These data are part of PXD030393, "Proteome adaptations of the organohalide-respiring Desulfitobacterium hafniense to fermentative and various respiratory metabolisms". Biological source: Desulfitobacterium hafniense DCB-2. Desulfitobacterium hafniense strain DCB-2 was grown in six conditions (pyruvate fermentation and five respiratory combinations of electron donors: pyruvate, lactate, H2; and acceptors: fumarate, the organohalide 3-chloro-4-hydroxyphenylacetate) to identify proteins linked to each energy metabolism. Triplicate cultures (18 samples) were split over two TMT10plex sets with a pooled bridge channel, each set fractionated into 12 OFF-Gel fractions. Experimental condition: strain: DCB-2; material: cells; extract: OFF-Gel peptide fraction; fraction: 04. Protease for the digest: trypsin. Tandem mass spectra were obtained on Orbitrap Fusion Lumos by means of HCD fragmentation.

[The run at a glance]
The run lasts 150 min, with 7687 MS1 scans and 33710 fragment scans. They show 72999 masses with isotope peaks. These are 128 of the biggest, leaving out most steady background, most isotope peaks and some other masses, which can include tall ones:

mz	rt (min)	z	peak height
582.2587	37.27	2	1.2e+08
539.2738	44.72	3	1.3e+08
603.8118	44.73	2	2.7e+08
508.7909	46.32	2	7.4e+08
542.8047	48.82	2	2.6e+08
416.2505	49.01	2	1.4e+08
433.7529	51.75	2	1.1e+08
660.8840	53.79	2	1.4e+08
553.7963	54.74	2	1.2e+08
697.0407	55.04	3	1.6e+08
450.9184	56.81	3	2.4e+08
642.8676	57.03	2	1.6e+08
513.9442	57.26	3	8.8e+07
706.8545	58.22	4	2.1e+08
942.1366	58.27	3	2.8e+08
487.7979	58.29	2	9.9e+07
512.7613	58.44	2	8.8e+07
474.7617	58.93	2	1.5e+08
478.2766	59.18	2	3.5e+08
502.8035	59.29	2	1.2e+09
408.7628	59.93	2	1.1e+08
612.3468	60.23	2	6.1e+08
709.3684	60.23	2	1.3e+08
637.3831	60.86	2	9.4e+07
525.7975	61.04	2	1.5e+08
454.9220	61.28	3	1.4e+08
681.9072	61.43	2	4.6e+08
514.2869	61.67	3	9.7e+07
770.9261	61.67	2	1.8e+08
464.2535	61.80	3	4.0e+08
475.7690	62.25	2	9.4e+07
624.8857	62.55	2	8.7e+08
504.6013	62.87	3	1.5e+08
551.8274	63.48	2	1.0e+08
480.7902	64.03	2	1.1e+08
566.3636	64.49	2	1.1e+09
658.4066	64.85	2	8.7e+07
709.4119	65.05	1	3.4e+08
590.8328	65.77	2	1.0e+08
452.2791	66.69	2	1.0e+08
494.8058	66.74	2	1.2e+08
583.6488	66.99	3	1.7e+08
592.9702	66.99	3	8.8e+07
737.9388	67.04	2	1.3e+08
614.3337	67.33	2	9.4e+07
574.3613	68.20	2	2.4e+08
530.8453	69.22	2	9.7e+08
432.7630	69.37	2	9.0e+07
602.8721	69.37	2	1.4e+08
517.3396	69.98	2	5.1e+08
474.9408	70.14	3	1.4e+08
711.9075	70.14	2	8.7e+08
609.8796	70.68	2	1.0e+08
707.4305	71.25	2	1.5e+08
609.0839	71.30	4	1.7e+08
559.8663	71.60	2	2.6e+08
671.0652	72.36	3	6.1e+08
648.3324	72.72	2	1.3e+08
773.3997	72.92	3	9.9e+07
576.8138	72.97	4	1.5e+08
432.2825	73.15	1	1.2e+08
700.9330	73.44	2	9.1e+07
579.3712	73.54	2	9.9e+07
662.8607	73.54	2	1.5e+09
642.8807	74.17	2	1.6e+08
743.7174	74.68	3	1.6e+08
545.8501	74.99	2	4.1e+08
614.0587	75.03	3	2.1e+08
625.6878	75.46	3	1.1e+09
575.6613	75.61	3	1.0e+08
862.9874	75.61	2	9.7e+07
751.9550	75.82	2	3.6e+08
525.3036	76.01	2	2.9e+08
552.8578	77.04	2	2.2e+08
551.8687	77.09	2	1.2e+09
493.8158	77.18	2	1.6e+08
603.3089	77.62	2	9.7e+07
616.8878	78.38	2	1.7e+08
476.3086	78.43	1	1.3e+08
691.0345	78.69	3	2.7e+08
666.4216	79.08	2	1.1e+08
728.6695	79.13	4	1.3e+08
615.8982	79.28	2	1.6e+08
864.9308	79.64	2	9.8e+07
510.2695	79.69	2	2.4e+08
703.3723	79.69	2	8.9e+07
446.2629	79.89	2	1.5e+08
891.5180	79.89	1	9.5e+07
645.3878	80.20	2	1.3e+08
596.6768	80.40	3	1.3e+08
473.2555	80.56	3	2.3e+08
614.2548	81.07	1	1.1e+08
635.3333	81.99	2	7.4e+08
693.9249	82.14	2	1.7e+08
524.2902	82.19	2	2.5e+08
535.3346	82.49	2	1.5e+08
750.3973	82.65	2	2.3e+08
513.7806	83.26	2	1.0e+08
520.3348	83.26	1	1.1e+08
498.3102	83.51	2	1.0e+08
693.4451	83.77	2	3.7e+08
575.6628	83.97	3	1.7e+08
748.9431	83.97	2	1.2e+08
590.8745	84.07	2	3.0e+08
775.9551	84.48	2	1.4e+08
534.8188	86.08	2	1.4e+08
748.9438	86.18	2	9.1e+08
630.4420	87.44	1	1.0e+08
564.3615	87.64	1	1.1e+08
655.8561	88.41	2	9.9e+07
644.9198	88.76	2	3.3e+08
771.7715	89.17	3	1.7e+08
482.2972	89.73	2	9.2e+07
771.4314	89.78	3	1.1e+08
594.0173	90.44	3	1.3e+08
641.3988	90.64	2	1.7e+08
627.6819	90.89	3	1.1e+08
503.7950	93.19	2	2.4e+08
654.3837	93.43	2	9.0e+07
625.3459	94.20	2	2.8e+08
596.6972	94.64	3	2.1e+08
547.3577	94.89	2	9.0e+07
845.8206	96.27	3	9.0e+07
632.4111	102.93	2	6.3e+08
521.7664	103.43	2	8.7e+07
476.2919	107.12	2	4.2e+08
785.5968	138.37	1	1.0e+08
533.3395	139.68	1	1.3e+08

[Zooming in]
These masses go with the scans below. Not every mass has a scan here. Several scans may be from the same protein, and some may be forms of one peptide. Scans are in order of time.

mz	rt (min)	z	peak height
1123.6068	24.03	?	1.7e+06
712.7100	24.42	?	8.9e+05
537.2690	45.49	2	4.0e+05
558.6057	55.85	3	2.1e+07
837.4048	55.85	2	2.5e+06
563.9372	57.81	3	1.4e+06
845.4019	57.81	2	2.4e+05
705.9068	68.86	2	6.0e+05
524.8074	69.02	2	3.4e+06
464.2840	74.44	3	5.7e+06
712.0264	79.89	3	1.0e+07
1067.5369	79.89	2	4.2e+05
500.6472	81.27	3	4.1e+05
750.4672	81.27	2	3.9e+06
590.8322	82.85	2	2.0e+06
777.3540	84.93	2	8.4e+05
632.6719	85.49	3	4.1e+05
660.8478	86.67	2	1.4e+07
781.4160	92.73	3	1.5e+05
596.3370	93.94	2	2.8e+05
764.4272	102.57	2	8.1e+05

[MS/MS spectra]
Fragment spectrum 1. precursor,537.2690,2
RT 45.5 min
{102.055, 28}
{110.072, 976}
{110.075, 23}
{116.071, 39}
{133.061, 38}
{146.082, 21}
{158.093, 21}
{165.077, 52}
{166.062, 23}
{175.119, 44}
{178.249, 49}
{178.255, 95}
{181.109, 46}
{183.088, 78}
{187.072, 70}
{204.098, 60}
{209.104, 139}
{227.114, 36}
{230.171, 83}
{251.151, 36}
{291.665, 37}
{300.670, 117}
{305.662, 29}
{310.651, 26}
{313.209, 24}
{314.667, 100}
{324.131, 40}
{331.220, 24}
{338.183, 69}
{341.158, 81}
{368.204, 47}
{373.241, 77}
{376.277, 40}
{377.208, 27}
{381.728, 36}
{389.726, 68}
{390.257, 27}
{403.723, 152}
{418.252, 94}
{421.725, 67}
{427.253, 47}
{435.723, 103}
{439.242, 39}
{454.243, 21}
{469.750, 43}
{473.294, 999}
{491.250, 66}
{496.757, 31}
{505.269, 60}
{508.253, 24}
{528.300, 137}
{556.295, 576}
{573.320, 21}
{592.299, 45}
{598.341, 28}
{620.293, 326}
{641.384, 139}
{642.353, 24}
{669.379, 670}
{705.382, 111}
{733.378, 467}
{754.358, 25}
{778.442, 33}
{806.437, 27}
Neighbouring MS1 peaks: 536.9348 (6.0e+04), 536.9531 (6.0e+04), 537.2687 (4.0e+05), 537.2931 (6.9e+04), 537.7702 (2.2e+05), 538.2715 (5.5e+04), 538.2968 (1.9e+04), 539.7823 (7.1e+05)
Peak identities: 102.055 E immonium | 110.072 H immonium | 133.061 y1 | 187.072 y2-NH3 | 204.098 y2 | 230.171 tag ion | 324.131 y3-NH3 | 341.158 y3 | 377.208 b1 | 427.253 b2-CH4SO | 435.723 b5++ | 454.243 y4 | 491.250 b2 | 505.269 precursor-CH4SO++ | 556.295 b3-CH4SO | 592.299 a3 | 620.293 b3 | 669.379 b4-CH4SO | 705.382 a4 | 733.378 b4 | 806.437 b5-CH4SO
Candidate: [+229.1629]-M[+15.9949]NELHAN, probability 99%
From: Uncharacterized protein (Dhaf_0623, B8FV43)

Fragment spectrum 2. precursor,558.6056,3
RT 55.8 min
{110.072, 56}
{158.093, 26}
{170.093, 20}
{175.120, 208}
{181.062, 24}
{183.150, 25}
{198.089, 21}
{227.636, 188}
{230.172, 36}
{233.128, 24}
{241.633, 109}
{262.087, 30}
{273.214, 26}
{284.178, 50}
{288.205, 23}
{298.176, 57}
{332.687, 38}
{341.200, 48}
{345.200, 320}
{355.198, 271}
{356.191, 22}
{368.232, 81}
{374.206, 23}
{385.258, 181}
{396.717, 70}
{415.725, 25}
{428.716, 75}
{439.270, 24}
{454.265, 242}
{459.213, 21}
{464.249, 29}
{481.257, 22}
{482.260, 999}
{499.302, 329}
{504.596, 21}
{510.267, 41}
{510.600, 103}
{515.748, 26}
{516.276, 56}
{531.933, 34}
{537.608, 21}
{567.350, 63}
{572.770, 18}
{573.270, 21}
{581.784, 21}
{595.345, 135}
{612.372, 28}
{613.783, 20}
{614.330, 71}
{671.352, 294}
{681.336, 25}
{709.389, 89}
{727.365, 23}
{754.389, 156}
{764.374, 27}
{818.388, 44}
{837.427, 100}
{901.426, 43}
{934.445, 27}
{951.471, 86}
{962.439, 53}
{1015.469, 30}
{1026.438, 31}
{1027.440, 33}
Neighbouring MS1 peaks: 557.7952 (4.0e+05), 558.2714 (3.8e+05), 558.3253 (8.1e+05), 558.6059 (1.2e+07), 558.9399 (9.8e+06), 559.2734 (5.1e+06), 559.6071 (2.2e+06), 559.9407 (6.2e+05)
Peak identities: 110.072 H immonium | 158.093 y1-NH3 | 175.120 y1 | 230.172 tag ion | 241.633 b2++ | 262.087 NM[+15.9949] internal | 288.205 y2 | 298.176 b3++ | 345.200 b1 | 355.198 b4++ | 368.232 y3-NH3 | 385.258 y3 | 428.716 b5++ | 454.265 a2 | 464.249 b2-H2O | 482.260 b2 | 499.302 y4 | 567.350 a3 | 595.345 b3 | 614.330 y5 | 671.352 y6 | 709.389 b4 | 754.389 y7-CH4SO | 818.388 y7 | 901.426 y8-CH4SO | 1015.469 y9-CH4SO
Candidate: [+229.1629]-DHINM[+15.9949]M[+15.9949]GDNPLR, probability 99%
From: Purine nucleoside phosphorylase (Dhaf_3448, B8FPN4)

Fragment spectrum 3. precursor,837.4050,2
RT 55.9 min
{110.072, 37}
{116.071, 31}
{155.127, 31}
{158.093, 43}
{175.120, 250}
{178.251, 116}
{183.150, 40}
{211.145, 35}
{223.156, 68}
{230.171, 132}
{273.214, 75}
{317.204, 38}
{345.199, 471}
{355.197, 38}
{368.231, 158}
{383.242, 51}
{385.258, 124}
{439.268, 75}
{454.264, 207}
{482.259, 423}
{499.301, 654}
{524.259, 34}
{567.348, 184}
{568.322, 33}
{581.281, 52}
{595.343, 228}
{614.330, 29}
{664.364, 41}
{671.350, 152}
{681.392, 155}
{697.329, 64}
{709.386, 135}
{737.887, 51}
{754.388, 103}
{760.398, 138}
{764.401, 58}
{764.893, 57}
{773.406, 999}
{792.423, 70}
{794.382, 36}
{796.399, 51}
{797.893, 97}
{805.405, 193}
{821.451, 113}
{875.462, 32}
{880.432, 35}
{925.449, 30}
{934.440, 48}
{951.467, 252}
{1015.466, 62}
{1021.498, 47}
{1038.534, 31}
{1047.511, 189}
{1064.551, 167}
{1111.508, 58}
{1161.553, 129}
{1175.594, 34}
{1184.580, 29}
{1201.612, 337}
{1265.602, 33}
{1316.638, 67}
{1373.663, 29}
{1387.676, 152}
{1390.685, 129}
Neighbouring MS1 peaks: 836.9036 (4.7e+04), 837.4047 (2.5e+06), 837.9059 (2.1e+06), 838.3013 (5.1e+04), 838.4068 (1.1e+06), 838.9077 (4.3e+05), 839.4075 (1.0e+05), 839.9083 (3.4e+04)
Same neutral mass as scan 2, at another charge and at about the same time. Shared peaks include that scan's b2, b3, b4, y1, y3, y4, y5 and y6.
Peak identities: 110.072 H immonium | 158.093 y1-NH3 | 175.120 y1 | 230.171 tag ion | 317.204 a1 | 345.199 b1 | 368.231 y3-NH3 | 385.258 y3 | 454.264 a2 | 482.259 b2 | 499.301 y4 | 567.348 a3 | 595.343 b3 | 614.330 y5 | 671.350 y6 | 681.392 a4 | 709.386 b4 | 754.388 y7-CH4SO | 792.423 b5-CH4SO | 805.405 precursor-CH4SO++ | 1015.466 y9-CH4SO | 1111.508 b8-CH4SO
Candidate: [+229.1629]-DHINM[+15.9949]M[+15.9949]GDNPLR, probability 99%
From: Purine nucleoside phosphorylase (Dhaf_3448, B8FPN4)

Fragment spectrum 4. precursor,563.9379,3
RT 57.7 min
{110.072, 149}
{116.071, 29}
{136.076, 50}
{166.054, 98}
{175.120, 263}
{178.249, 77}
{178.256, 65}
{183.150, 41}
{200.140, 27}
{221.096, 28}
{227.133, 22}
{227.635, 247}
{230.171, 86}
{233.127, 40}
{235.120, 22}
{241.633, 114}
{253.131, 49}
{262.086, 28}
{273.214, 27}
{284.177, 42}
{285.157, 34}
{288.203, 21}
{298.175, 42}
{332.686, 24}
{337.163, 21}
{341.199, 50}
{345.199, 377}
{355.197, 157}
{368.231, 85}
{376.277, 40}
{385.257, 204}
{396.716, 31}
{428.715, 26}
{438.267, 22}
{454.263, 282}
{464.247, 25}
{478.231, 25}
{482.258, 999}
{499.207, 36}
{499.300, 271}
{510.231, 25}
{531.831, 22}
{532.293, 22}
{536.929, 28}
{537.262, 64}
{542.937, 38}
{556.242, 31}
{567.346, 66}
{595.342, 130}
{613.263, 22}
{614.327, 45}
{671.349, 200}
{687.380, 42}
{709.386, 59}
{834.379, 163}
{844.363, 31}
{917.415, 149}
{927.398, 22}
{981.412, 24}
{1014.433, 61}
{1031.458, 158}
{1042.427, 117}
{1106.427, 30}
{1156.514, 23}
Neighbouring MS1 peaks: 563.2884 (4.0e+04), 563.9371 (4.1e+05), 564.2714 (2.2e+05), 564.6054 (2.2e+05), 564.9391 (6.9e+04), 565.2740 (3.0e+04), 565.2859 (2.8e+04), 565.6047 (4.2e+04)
Against scan 3, the neutral mass is about 16.00 Da heavier. The peaks in common include that scan's b2, b3, b4, y1, y3, y4, y5 and y6.
Peak identities: 110.072 H immonium | 175.120 y1 | 230.171 tag ion | 241.633 b2++ | 262.086 NM[+15.9949] internal | 288.203 y2 | 298.175 b3++ | 345.199 b1 | 355.197 b4++ | 368.231 y3-NH3 | 385.257 y3 | 428.715 b5++ | 454.263 a2 | 464.247 b2-H2O | 482.258 b2 | 499.300 y4 | 510.231 b6++ | 567.346 a3 | 595.342 b3 | 614.327 y5 | 671.349 y6 | 709.386 b4 | 834.379 y7 | 917.415 y8-CH4SO | 981.412 y8 | 1031.458 y9-CH4SO
Candidate: [+229.1629]-DHINM[+15.9949]M[+31.9898]GDNPLR, probability 90%
From: Purine nucleoside phosphorylase (Dhaf_3448, B8FPN4)

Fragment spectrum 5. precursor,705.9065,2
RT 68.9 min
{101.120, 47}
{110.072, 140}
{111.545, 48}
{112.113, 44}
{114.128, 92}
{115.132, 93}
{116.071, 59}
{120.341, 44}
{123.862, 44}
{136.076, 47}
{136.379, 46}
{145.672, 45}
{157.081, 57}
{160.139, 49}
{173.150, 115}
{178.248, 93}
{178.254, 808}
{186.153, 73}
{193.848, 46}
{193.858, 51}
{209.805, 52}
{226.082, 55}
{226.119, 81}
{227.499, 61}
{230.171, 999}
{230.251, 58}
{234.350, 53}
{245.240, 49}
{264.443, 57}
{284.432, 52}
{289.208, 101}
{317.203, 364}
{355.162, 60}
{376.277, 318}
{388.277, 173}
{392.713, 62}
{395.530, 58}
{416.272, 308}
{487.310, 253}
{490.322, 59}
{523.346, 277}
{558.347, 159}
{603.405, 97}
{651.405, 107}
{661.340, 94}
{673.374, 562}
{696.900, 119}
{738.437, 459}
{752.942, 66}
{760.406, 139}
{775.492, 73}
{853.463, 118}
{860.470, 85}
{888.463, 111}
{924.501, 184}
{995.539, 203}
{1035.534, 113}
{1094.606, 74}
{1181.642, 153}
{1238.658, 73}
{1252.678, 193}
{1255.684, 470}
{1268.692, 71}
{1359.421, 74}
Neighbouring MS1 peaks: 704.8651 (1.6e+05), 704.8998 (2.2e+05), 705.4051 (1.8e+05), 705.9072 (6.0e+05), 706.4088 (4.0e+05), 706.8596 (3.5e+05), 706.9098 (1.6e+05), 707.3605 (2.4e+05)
Peak identities: 230.171 tag ion | 289.208 a1 | 317.203 b1 | 376.277 y1 | 388.277 a2 | 416.272 b2 | 487.310 b3 | 523.346 y2 | 558.347 b4 | 651.405 y3 | 673.374 b5 | 696.900 precursor-H2O++ | 738.437 y4 | 760.406 b6 | 853.463 y5 | 860.470 a7 | 888.463 b7 | 924.501 y6 | 995.539 y7 | 1035.534 b8 | 1094.606 y8
Candidate: [+229.1629]-SVAADSQFK[+229.1629], probability 99%
From: Uncharacterized protein (Dhaf_0623, B8FV43)

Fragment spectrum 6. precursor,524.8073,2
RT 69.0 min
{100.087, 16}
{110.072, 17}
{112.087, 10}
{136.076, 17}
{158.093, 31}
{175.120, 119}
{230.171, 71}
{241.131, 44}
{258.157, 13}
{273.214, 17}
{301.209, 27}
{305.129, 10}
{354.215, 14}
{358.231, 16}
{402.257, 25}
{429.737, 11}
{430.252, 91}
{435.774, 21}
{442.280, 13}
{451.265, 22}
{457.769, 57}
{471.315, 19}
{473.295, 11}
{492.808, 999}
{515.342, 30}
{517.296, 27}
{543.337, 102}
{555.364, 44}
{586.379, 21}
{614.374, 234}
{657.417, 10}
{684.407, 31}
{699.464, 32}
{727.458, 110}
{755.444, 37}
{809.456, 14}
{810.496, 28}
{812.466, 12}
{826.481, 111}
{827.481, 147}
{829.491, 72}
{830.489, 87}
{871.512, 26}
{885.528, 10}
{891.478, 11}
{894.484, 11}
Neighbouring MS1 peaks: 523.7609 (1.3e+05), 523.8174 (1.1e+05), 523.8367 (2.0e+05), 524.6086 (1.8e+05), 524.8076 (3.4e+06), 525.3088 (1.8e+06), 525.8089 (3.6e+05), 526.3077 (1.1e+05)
Peak identities: 112.087 R-NH3 immonium | 158.093 y1-NH3 | 175.120 y1 | 230.171 tag ion | 258.157 y2-CH4SO | 273.214 a1 | 301.209 b1 | 305.129 y2-NH3 | 402.257 a2 | 430.252 b2 | 442.280 y4-CH4SO | 492.808 precursor-CH4SO++ | 515.342 a3 | 543.337 b3 | 555.364 y5-CH4SO | 586.379 a4 | 614.374 b4 | 684.407 y6-CH4SO | 699.464 a5 | 727.458 b5 | 810.496 b6-CH4SO
Candidate: [+229.1629]-AELALM[+15.9949]R, probability 99%
From: ATP synthase epsilon chain (atpC, B8FZ33)

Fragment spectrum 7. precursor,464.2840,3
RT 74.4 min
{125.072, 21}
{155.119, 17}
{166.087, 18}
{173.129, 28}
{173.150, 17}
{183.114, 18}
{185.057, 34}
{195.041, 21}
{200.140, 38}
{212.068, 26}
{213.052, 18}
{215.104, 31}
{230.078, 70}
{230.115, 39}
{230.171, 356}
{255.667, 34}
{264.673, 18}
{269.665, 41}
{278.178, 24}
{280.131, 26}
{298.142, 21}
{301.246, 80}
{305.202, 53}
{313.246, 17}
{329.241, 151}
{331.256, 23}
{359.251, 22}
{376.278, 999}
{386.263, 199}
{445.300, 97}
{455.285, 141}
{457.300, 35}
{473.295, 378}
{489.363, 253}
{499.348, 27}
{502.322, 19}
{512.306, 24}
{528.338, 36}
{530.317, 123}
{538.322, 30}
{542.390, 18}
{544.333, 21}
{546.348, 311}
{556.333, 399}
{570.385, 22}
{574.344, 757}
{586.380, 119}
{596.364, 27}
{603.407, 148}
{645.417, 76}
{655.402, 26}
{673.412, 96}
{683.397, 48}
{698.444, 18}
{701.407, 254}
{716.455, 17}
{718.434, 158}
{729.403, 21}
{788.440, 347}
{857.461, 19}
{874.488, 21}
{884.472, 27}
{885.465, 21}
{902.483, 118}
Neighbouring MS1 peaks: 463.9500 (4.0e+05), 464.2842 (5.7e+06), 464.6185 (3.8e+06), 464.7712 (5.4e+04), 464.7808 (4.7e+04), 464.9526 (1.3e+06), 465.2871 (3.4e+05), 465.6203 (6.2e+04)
Peak identities: 215.104 VD internal | 230.078 DN internal | 230.171 tag ion | 301.246 a1 | 329.241 b1 | 359.251 y1-NH3 | 376.278 y1 | 386.263 b2 | 445.300 a3 | 455.285 b3-H2O | 473.295 b3 | 489.363 y2 | 546.348 a4 | 556.333 b4-H2O | 574.344 b4 | 586.380 y3-NH3 | 603.407 y3 | 645.417 a5 | 655.402 b5-H2O | 673.412 b5 | 701.407 y4-NH3 | 718.434 y4 | 788.440 b6 | 874.488 a7 | 884.472 b7-H2O | 885.465 b7-NH3 | 902.483 b7
Candidate: [+229.1629]-VGSTVDNLK[+229.1629], probability 99%
From: Rubrerythrin (Dhaf_2295, B8FT92)

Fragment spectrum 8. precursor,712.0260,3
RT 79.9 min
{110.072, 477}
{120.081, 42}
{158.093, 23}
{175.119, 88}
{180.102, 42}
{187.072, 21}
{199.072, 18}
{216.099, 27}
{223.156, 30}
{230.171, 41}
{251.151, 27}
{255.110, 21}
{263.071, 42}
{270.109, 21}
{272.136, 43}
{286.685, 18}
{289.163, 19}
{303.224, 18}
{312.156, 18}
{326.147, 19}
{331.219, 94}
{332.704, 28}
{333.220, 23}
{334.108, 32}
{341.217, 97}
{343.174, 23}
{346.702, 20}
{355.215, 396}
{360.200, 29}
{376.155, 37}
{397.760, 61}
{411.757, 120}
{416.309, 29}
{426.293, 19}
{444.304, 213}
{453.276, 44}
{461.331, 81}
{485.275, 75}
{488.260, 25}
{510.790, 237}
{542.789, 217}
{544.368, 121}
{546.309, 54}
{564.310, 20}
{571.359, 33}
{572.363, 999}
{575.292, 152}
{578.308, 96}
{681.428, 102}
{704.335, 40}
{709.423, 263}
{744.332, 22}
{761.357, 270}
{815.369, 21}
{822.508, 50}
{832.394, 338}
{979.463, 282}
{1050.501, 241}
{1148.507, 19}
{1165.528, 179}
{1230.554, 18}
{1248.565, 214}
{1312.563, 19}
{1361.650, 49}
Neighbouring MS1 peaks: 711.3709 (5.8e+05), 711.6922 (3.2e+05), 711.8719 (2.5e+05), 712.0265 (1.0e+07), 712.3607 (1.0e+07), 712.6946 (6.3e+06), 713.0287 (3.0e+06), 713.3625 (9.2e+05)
Peak identities: 110.072 H immonium | 120.081 F immonium | 158.093 y1-NH3 | 175.119 y1 | 187.072 DA internal | 216.099 SQ internal | 223.156 HL-CO internal | 230.171 tag ion | 251.151 HL internal | 263.071 M[+15.9949]D internal | 272.136 y2-NH3 | 289.163 y2 | 303.224 a1 | 331.219 b1 | 334.108 M[+15.9949]DA internal | 343.174 y3-NH3 | 346.702 b4-NH3++ | 355.215 b4++ | 360.200 y3 | 376.155 LM[+15.9949]D internal | 411.757 b5++ | 416.309 a2 | 426.293 b2-H2O | 444.304 b2 | 485.275 b6++ | 488.260 y4 | 542.789 b7++ | 544.368 a3 | 572.363 b3 | 575.292 y5 | 578.308 b8++ | 681.428 a4 | 704.335 y6 | 709.423 b4 | 744.332 y7-NH3 | 761.357 y7 | 815.369 y8-NH3 | 822.508 b5 | 832.394 y8 | 979.463 y9 | 1050.501 y10 | 1148.507 y11-NH3 | 1165.528 y11 | 1248.565 y12-CH4SO | 1312.563 y12 | 1361.650 y13-CH4SO
Candidate: [+229.1629]-TLQHLM[+15.9949]DAFAGESQANR, probability 99%
From: Rubrerythrin (Dhaf_2295, B8FT92)

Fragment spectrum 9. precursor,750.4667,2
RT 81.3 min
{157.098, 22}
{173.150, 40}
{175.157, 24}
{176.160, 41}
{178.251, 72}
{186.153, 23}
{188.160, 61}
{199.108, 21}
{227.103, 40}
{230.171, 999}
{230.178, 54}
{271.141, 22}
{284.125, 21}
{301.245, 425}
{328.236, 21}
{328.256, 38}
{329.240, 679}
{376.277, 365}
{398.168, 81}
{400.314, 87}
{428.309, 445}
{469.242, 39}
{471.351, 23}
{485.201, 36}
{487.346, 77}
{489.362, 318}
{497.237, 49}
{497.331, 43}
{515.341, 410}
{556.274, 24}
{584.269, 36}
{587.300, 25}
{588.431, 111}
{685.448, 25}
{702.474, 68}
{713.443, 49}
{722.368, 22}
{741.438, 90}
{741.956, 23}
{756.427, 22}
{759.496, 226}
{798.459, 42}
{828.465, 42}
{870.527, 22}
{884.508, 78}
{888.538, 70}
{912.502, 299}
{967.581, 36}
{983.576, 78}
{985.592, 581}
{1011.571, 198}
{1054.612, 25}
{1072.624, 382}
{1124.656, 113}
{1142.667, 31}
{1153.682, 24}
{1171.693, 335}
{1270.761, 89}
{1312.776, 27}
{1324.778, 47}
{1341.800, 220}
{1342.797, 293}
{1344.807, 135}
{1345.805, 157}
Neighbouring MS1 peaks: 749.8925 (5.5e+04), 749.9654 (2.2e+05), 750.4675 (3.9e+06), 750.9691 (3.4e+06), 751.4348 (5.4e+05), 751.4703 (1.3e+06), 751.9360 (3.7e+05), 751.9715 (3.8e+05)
Peak identities: 199.108 PE-CO internal | 227.103 PE internal | 230.171 tag ion | 271.141 GNV internal | 284.125 PEG internal | 301.245 a1 | 329.240 b1 | 376.277 y1 | 398.168 PEGN internal | 400.314 a2 | 428.309 b2 | 471.351 y2-H2O | 487.346 a3 | 489.362 y2 | 497.237 PEGNV internal | 497.331 b3-H2O | 515.341 b3 | 588.431 y3 | 685.448 y4-NH3 | 702.474 y4 | 713.443 a5 | 741.438 b5 | 741.956 precursor-NH3++ | 759.496 y5 | 798.459 b6 | 870.527 y6-H2O | 884.508 a7 | 888.538 y6 | 912.502 b7 | 967.581 y7-H2O | 983.576 a8 | 985.592 y7 | 1011.571 b8 | 1054.612 y8-H2O | 1072.624 y8 | 1124.656 b9 | 1153.682 y9-H2O | 1171.693 y9
Candidate: [+229.1629]-VVSPEGNVLK[+229.1629], probability 99%
From: ATP synthase epsilon chain (atpC, B8FZ33)

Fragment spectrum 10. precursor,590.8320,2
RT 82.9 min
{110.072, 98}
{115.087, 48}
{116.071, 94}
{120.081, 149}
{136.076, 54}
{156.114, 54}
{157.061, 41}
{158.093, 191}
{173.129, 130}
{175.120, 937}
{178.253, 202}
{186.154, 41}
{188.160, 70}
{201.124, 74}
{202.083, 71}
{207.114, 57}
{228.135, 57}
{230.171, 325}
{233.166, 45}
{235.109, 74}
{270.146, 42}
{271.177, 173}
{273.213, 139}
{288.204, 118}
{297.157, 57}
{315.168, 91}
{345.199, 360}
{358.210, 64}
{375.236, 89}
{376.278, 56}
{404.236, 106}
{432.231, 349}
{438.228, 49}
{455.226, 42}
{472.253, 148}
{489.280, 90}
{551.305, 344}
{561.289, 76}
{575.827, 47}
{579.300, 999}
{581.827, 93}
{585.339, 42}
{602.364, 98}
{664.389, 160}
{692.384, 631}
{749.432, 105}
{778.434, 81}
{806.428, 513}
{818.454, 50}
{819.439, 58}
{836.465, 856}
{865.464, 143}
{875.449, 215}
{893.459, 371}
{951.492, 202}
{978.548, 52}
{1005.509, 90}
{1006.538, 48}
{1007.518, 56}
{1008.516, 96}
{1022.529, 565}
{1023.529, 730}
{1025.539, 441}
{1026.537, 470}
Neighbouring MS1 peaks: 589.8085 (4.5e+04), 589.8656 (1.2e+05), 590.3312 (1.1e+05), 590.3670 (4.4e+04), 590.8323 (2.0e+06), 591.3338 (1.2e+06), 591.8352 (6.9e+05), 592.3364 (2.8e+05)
Peak identities: 120.081 F immonium | 158.093 y1-NH3 | 173.129 SL-CO internal | 175.120 y1 | 201.124 SL internal | 202.083 NS internal | 207.114 SF-CO internal | 228.135 IN internal | 230.171 tag ion | 235.109 SF internal | 271.177 y2-NH3 | 288.204 y2 | 297.157 INS-H2O internal | 315.168 INS internal | 345.199 b1 | 358.210 y3-NH3 | 375.236 y3 | 404.236 a2 | 432.231 b2 | 472.253 y4-NH3 | 489.280 y4 | 551.305 a3 | 561.289 b3-H2O | 579.300 b3 | 581.827 precursor-H2O++ | 585.339 y5-NH3 | 602.364 y5 | 664.389 a4 | 692.384 b4 | 749.432 y6 | 778.434 a5 | 806.428 b5 | 818.454 y7-H2O | 819.439 y7-NH3 | 836.465 y7 | 865.464 a6 | 875.449 b6-H2O | 893.459 b6 | 978.548 a7 | 1006.538 b7
Candidate: [+229.1629]-DSFINSLR, probability 99%
From: Periplasmic binding protein (Dhaf_3249, B8G1L5)

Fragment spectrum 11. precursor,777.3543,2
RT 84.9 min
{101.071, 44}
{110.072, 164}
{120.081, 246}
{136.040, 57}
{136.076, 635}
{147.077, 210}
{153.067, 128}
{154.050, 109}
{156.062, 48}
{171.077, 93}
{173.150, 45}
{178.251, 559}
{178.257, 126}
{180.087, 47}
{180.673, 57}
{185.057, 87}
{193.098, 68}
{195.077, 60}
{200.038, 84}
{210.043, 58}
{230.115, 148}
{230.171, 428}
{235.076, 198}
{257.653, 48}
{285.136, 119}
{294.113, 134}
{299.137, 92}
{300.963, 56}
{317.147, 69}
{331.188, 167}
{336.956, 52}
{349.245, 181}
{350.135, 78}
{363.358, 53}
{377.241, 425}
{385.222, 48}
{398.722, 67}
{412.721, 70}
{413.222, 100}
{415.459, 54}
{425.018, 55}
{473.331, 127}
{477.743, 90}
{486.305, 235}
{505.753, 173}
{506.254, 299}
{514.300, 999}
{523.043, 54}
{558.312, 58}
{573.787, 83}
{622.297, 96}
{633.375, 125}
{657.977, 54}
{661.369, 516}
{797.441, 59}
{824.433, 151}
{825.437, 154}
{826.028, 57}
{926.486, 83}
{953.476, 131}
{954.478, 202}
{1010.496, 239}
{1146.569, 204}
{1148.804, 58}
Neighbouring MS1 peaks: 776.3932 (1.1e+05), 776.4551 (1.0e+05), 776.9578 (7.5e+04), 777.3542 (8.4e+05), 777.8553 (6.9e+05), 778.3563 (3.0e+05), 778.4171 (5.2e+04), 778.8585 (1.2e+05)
Peak identities: 101.071 Q immonium | 110.072 H immonium | 120.081 F immonium | 136.076 Y immonium | 147.077 y1 | 230.115 y2-CH4SO | 230.171 tag ion | 235.076 SM[+15.9949] internal | 285.136 HF internal | 294.113 y2 | 317.147 y3-CH4SO | 349.245 a1 | 350.135 YEG internal | 377.241 b1 | 486.305 a2 | 505.753 b6++ | 514.300 b2 | 633.375 a3 | 661.369 b3 | 824.433 b4 | 825.437 b4 iso1 | 953.476 b5 | 1010.496 b6
Candidate: [+229.1629]-FHFYEGYSM[+15.9949]Q, probability 99%
From: Purine nucleoside phosphorylase (Dhaf_3448, B8FPN4)

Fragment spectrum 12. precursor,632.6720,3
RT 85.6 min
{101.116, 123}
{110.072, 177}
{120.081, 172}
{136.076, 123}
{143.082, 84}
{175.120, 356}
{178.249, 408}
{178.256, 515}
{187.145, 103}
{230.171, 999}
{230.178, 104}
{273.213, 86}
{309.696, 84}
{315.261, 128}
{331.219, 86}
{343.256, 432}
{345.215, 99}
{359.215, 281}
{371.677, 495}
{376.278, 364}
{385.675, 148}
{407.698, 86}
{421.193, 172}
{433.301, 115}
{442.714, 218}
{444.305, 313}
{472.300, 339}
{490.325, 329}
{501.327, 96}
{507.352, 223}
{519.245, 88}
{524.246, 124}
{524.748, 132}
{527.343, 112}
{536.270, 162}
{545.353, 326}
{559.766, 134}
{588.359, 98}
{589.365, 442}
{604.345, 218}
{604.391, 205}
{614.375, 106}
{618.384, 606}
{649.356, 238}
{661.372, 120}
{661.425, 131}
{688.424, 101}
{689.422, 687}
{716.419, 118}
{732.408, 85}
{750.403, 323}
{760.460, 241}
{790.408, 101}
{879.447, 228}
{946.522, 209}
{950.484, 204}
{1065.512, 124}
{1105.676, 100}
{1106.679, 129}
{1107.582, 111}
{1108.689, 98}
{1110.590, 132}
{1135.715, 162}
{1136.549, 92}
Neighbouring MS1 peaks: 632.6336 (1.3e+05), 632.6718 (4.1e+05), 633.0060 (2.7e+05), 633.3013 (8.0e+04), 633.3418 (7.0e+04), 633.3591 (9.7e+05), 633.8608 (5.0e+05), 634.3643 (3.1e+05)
Peak identities: 110.072 H immonium | 120.081 F immonium | 175.120 y1 | 230.171 tag ion | 315.261 a1 | 343.256 b1 | 490.325 b2 | 519.245 y4-NH3 | 524.748 y9-NH3++ | 536.270 y4 | 618.384 b3 | 649.356 y5 | 661.425 a4 | 689.422 b4 | 750.403 y6 | 760.460 b5 | 879.447 y7 | 946.522 b7 | 950.484 y8 | 1065.512 y9 | 1136.549 y10
Candidate: [+229.1629]-LFQAAADAETLHAH[+15.9949]R, probability 40% or [+229.1629]-LFQAAADAETLH[+15.9949]AHR, probability 30% or none of these, probability 30%
From: Rubrerythrin (Dhaf_2295, B8FT92), if the peptide is right

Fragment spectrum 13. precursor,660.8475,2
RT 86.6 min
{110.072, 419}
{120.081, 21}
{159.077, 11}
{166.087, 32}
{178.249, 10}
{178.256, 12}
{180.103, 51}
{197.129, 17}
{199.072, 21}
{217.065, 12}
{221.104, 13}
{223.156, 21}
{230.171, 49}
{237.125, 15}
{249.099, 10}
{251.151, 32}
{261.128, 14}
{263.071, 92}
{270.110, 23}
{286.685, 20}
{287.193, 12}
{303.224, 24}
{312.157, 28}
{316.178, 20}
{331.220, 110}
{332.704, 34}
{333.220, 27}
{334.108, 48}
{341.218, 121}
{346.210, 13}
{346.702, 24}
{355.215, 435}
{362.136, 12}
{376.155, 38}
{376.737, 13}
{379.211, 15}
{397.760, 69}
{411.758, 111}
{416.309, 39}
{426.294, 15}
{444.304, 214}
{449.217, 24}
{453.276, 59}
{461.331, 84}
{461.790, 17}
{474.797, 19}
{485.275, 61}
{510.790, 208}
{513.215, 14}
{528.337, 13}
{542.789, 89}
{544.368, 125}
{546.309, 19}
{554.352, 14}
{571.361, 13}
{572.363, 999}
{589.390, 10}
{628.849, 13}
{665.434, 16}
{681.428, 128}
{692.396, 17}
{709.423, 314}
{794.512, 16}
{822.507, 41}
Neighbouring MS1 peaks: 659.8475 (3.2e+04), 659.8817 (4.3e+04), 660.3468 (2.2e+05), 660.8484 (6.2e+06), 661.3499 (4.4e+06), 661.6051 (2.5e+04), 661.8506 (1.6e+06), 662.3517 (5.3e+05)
Against scan 8, the neutral mass is about 813.38 Da lighter. Shared peaks include scan 8's b2, b3, b4, b4++, b5, b5++, b6++ and b7++. Moved by the same mass: that scan's y9 to 166.087 (y1 here), y10 to 237.125 (y2 here).
Peak identities: 110.072 H immonium | 120.081 F immonium | 166.087 y1 | 223.156 HL-CO internal | 230.171 tag ion | 237.125 y2 | 251.151 HL internal | 261.128 LM[+15.9949] internal | 263.071 M[+15.9949]D internal | 303.224 a1 | 331.220 b1 | 334.108 M[+15.9949]DA internal | 346.210 b4-H2O++ | 346.702 b4-NH3++ | 355.215 b4++ | 376.155 LM[+15.9949]D internal | 379.211 LQH internal | 411.758 b5++ | 416.309 a2 | 426.294 b2-H2O | 444.304 b2 | 485.275 b6++ | 513.215 HLM[+15.9949]D internal | 542.789 b7++ | 544.368 a3 | 554.352 b3-H2O | 572.363 b3 | 628.849 precursor-CH4SO++ | 681.428 a4 | 692.396 b4-NH3 | 709.423 b4 | 794.512 a5 | 822.507 b5
Candidate: [+229.1629]-TLQHLM[+15.9949]DAF, probability 99%
From: Rubrerythrin (Dhaf_2295, B8FT92)

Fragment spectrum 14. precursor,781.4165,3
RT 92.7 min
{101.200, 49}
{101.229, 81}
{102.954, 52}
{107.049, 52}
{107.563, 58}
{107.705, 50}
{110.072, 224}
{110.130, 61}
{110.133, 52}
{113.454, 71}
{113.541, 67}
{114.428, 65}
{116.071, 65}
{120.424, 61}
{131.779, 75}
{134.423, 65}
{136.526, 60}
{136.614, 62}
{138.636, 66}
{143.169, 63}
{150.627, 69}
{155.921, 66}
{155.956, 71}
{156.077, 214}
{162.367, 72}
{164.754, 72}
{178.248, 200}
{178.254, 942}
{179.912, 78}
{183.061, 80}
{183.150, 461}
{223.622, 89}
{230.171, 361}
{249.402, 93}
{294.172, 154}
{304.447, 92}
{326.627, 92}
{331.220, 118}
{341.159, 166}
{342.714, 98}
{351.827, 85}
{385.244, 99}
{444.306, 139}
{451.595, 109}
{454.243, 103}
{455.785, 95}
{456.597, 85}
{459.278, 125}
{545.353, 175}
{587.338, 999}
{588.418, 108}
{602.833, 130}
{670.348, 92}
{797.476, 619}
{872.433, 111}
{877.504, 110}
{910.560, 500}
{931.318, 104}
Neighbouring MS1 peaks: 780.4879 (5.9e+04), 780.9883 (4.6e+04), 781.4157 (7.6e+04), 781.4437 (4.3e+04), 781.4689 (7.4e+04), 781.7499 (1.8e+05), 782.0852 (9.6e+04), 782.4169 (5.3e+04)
Peak identities: 110.072 H immonium | 156.077 y1 | 230.171 tag ion | 341.159 y4 | 454.243 y5 | 459.278 b2 | 587.338 b3 | 797.476 b5 | 872.433 y9 | 910.560 b6
Candidate: [+229.1629]-QTQPILVTSGSEGITM[+15.9949]IAGGH, probability 90%
From: Uncharacterized protein (Dhaf_0623, B8FV43)

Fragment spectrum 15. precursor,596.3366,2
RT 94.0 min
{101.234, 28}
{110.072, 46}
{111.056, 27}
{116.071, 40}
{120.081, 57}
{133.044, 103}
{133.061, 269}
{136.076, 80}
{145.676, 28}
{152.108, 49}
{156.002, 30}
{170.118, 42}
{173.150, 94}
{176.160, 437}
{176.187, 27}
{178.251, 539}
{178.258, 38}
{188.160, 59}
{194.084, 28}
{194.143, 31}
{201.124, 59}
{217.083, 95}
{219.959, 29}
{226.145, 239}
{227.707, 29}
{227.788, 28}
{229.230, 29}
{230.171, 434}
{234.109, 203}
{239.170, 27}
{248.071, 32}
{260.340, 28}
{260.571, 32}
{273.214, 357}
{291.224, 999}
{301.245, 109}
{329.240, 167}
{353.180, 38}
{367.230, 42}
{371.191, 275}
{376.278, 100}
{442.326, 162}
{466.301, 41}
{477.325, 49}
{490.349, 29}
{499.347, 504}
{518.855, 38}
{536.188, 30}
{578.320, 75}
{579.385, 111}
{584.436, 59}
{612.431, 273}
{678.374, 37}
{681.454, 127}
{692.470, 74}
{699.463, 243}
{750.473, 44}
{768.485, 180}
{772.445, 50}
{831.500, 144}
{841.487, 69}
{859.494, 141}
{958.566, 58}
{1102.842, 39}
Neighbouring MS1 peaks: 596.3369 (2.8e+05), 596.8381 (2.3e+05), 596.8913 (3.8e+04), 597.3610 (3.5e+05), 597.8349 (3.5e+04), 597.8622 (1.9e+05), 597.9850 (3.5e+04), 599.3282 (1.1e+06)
Peak identities: 133.044 C(cam) immonium | 133.061 y1 | 217.083 y2-NH3 | 230.171 tag ion | 234.109 y2 | 301.245 a1 | 329.240 b1 | 442.326 b2 | 499.347 b3 | 584.436 a4 | 612.431 b4 | 681.454 b5-H2O | 699.463 b5 | 831.500 a6 | 841.487 b6-H2O | 859.494 b6 | 958.566 b7
Candidate: [+229.1629]-VLGISC[+57.0215]VTN, probability 99%
From: Purine nucleoside phosphorylase (Dhaf_3448, B8FPN4)

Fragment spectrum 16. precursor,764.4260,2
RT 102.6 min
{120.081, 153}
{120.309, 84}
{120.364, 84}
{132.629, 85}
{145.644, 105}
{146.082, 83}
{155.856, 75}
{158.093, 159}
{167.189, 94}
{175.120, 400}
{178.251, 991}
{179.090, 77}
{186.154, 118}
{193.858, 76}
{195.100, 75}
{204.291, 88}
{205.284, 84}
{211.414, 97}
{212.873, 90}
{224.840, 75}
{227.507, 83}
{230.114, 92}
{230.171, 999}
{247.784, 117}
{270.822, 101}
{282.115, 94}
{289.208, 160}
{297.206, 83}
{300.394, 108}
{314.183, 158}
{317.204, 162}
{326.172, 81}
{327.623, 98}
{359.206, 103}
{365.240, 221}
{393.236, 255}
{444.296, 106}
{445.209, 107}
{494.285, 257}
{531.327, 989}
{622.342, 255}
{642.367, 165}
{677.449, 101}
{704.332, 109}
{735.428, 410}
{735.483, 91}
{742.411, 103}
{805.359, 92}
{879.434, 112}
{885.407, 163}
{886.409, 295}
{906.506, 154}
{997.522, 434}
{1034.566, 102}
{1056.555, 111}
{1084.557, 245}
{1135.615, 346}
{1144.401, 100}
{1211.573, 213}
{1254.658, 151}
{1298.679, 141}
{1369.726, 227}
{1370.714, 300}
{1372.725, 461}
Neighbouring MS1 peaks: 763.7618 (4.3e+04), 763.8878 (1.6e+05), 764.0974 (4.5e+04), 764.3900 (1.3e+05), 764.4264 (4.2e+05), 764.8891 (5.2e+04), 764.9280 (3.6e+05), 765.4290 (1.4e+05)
Peak identities: 120.081 F immonium | 158.093 y1-NH3 | 175.120 y1 | 230.171 tag ion | 314.183 y3-NH3 | 365.240 a1 | 393.236 b1 | 444.296 y4 | 494.285 b2 | 531.327 y5 | 622.342 b3 | 735.428 b4 | 906.506 y8 | 997.522 b6 | 1034.566 y9 | 1056.555 a7 | 1084.557 b7 | 1135.615 y10 | 1254.658 b9
Candidate: [+229.1629]-YTQLFDSIGVR, probability 99%
From: Uncharacterized protein (Dhaf_0623, B8FV43)

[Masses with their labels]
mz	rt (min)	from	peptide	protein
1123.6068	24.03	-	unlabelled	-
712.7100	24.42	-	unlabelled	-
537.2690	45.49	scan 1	[+229.1629]-M[+15.9949]NELHAN	Uncharacterized protein (B8FV43)
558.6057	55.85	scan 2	[+229.1629]-DHINM[+15.9949]M[+15.9949]GDNPLR	Purine nucleoside phosphorylase (B8FPN4)
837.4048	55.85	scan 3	[+229.1629]-DHINM[+15.9949]M[+15.9949]GDNPLR	Purine nucleoside phosphorylase (B8FPN4)
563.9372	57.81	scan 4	[+229.1629]-DHINM[+15.9949]M[+31.9898]GDNPLR	Purine nucleoside phosphorylase (B8FPN4)
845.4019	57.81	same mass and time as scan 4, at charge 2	[+229.1629]-DHINM[+15.9949]M[+31.9898]GDNPLR	Purine nucleoside phosphorylase (B8FPN4)
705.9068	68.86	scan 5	[+229.1629]-SVAADSQFK[+229.1629]	Uncharacterized protein (B8FV43)
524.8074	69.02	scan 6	[+229.1629]-AELALM[+15.9949]R	atpC
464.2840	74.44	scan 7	[+229.1629]-VGSTVDNLK[+229.1629]	Rubrerythrin (B8FT92)
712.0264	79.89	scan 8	[+229.1629]-TLQHLM[+15.9949]DAFAGESQANR	Rubrerythrin (B8FT92)
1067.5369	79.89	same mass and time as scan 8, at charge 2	[+229.1629]-TLQHLM[+15.9949]DAFAGESQANR	Rubrerythrin (B8FT92)
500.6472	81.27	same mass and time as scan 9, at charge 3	[+229.1629]-VVSPEGNVLK[+229.1629]	atpC
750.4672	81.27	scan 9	[+229.1629]-VVSPEGNVLK[+229.1629]	atpC
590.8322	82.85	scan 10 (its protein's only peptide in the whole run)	[+229.1629]-DSFINSLR	Periplasmic binding protein (B8G1L5) (rests on one peptide)
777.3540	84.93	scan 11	[+229.1629]-FHFYEGYSM[+15.9949]Q	Purine nucleoside phosphorylase (B8FPN4)
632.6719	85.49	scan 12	[+229.1629]-LFQAAADAETLHAH[+15.9949]R (only a guess)	Rubrerythrin (B8FT92), if the peptide is right
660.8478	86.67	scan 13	[+229.1629]-TLQHLM[+15.9949]DAF	Rubrerythrin (B8FT92)
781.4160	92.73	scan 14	[+229.1629]-QTQPILVTSGSEGITM[+15.9949]IAGGH	Uncharacterized protein (B8FV43)
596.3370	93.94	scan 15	[+229.1629]-VLGISC[+57.0215]VTN	Purine nucleoside phosphorylase (B8FPN4)
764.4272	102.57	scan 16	[+229.1629]-YTQLFDSIGVR	Uncharacterized protein (B8FV43)

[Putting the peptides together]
- Scans 1, 5, 14 and 16: 4 peptides of Uncharacterized protein (Dhaf_0623, B8FV43). These scans cover residues 144-152, 196-216, 302-308 and 328-338 of its 339 residues.
- Scans 2, 3, 4, 11 and 15: 3 peptides of Purine nucleoside phosphorylase (Dhaf_3448, B8FPN4). These scans cover residues 86-95, 135-146 and 231-239 of its 277 residues.
- Scans 6 and 9: 2 peptides of ATP synthase epsilon chain (atpC, B8FZ33). These scans cover residues 9-18 and 116-122 of its 132 residues.
- Scans 7, 8 and 13: 3 peptides of Rubrerythrin (Dhaf_2295, B8FT92). These scans cover residues 6-22 and 64-72 of its 164 residues. Scan 12 may belong here too.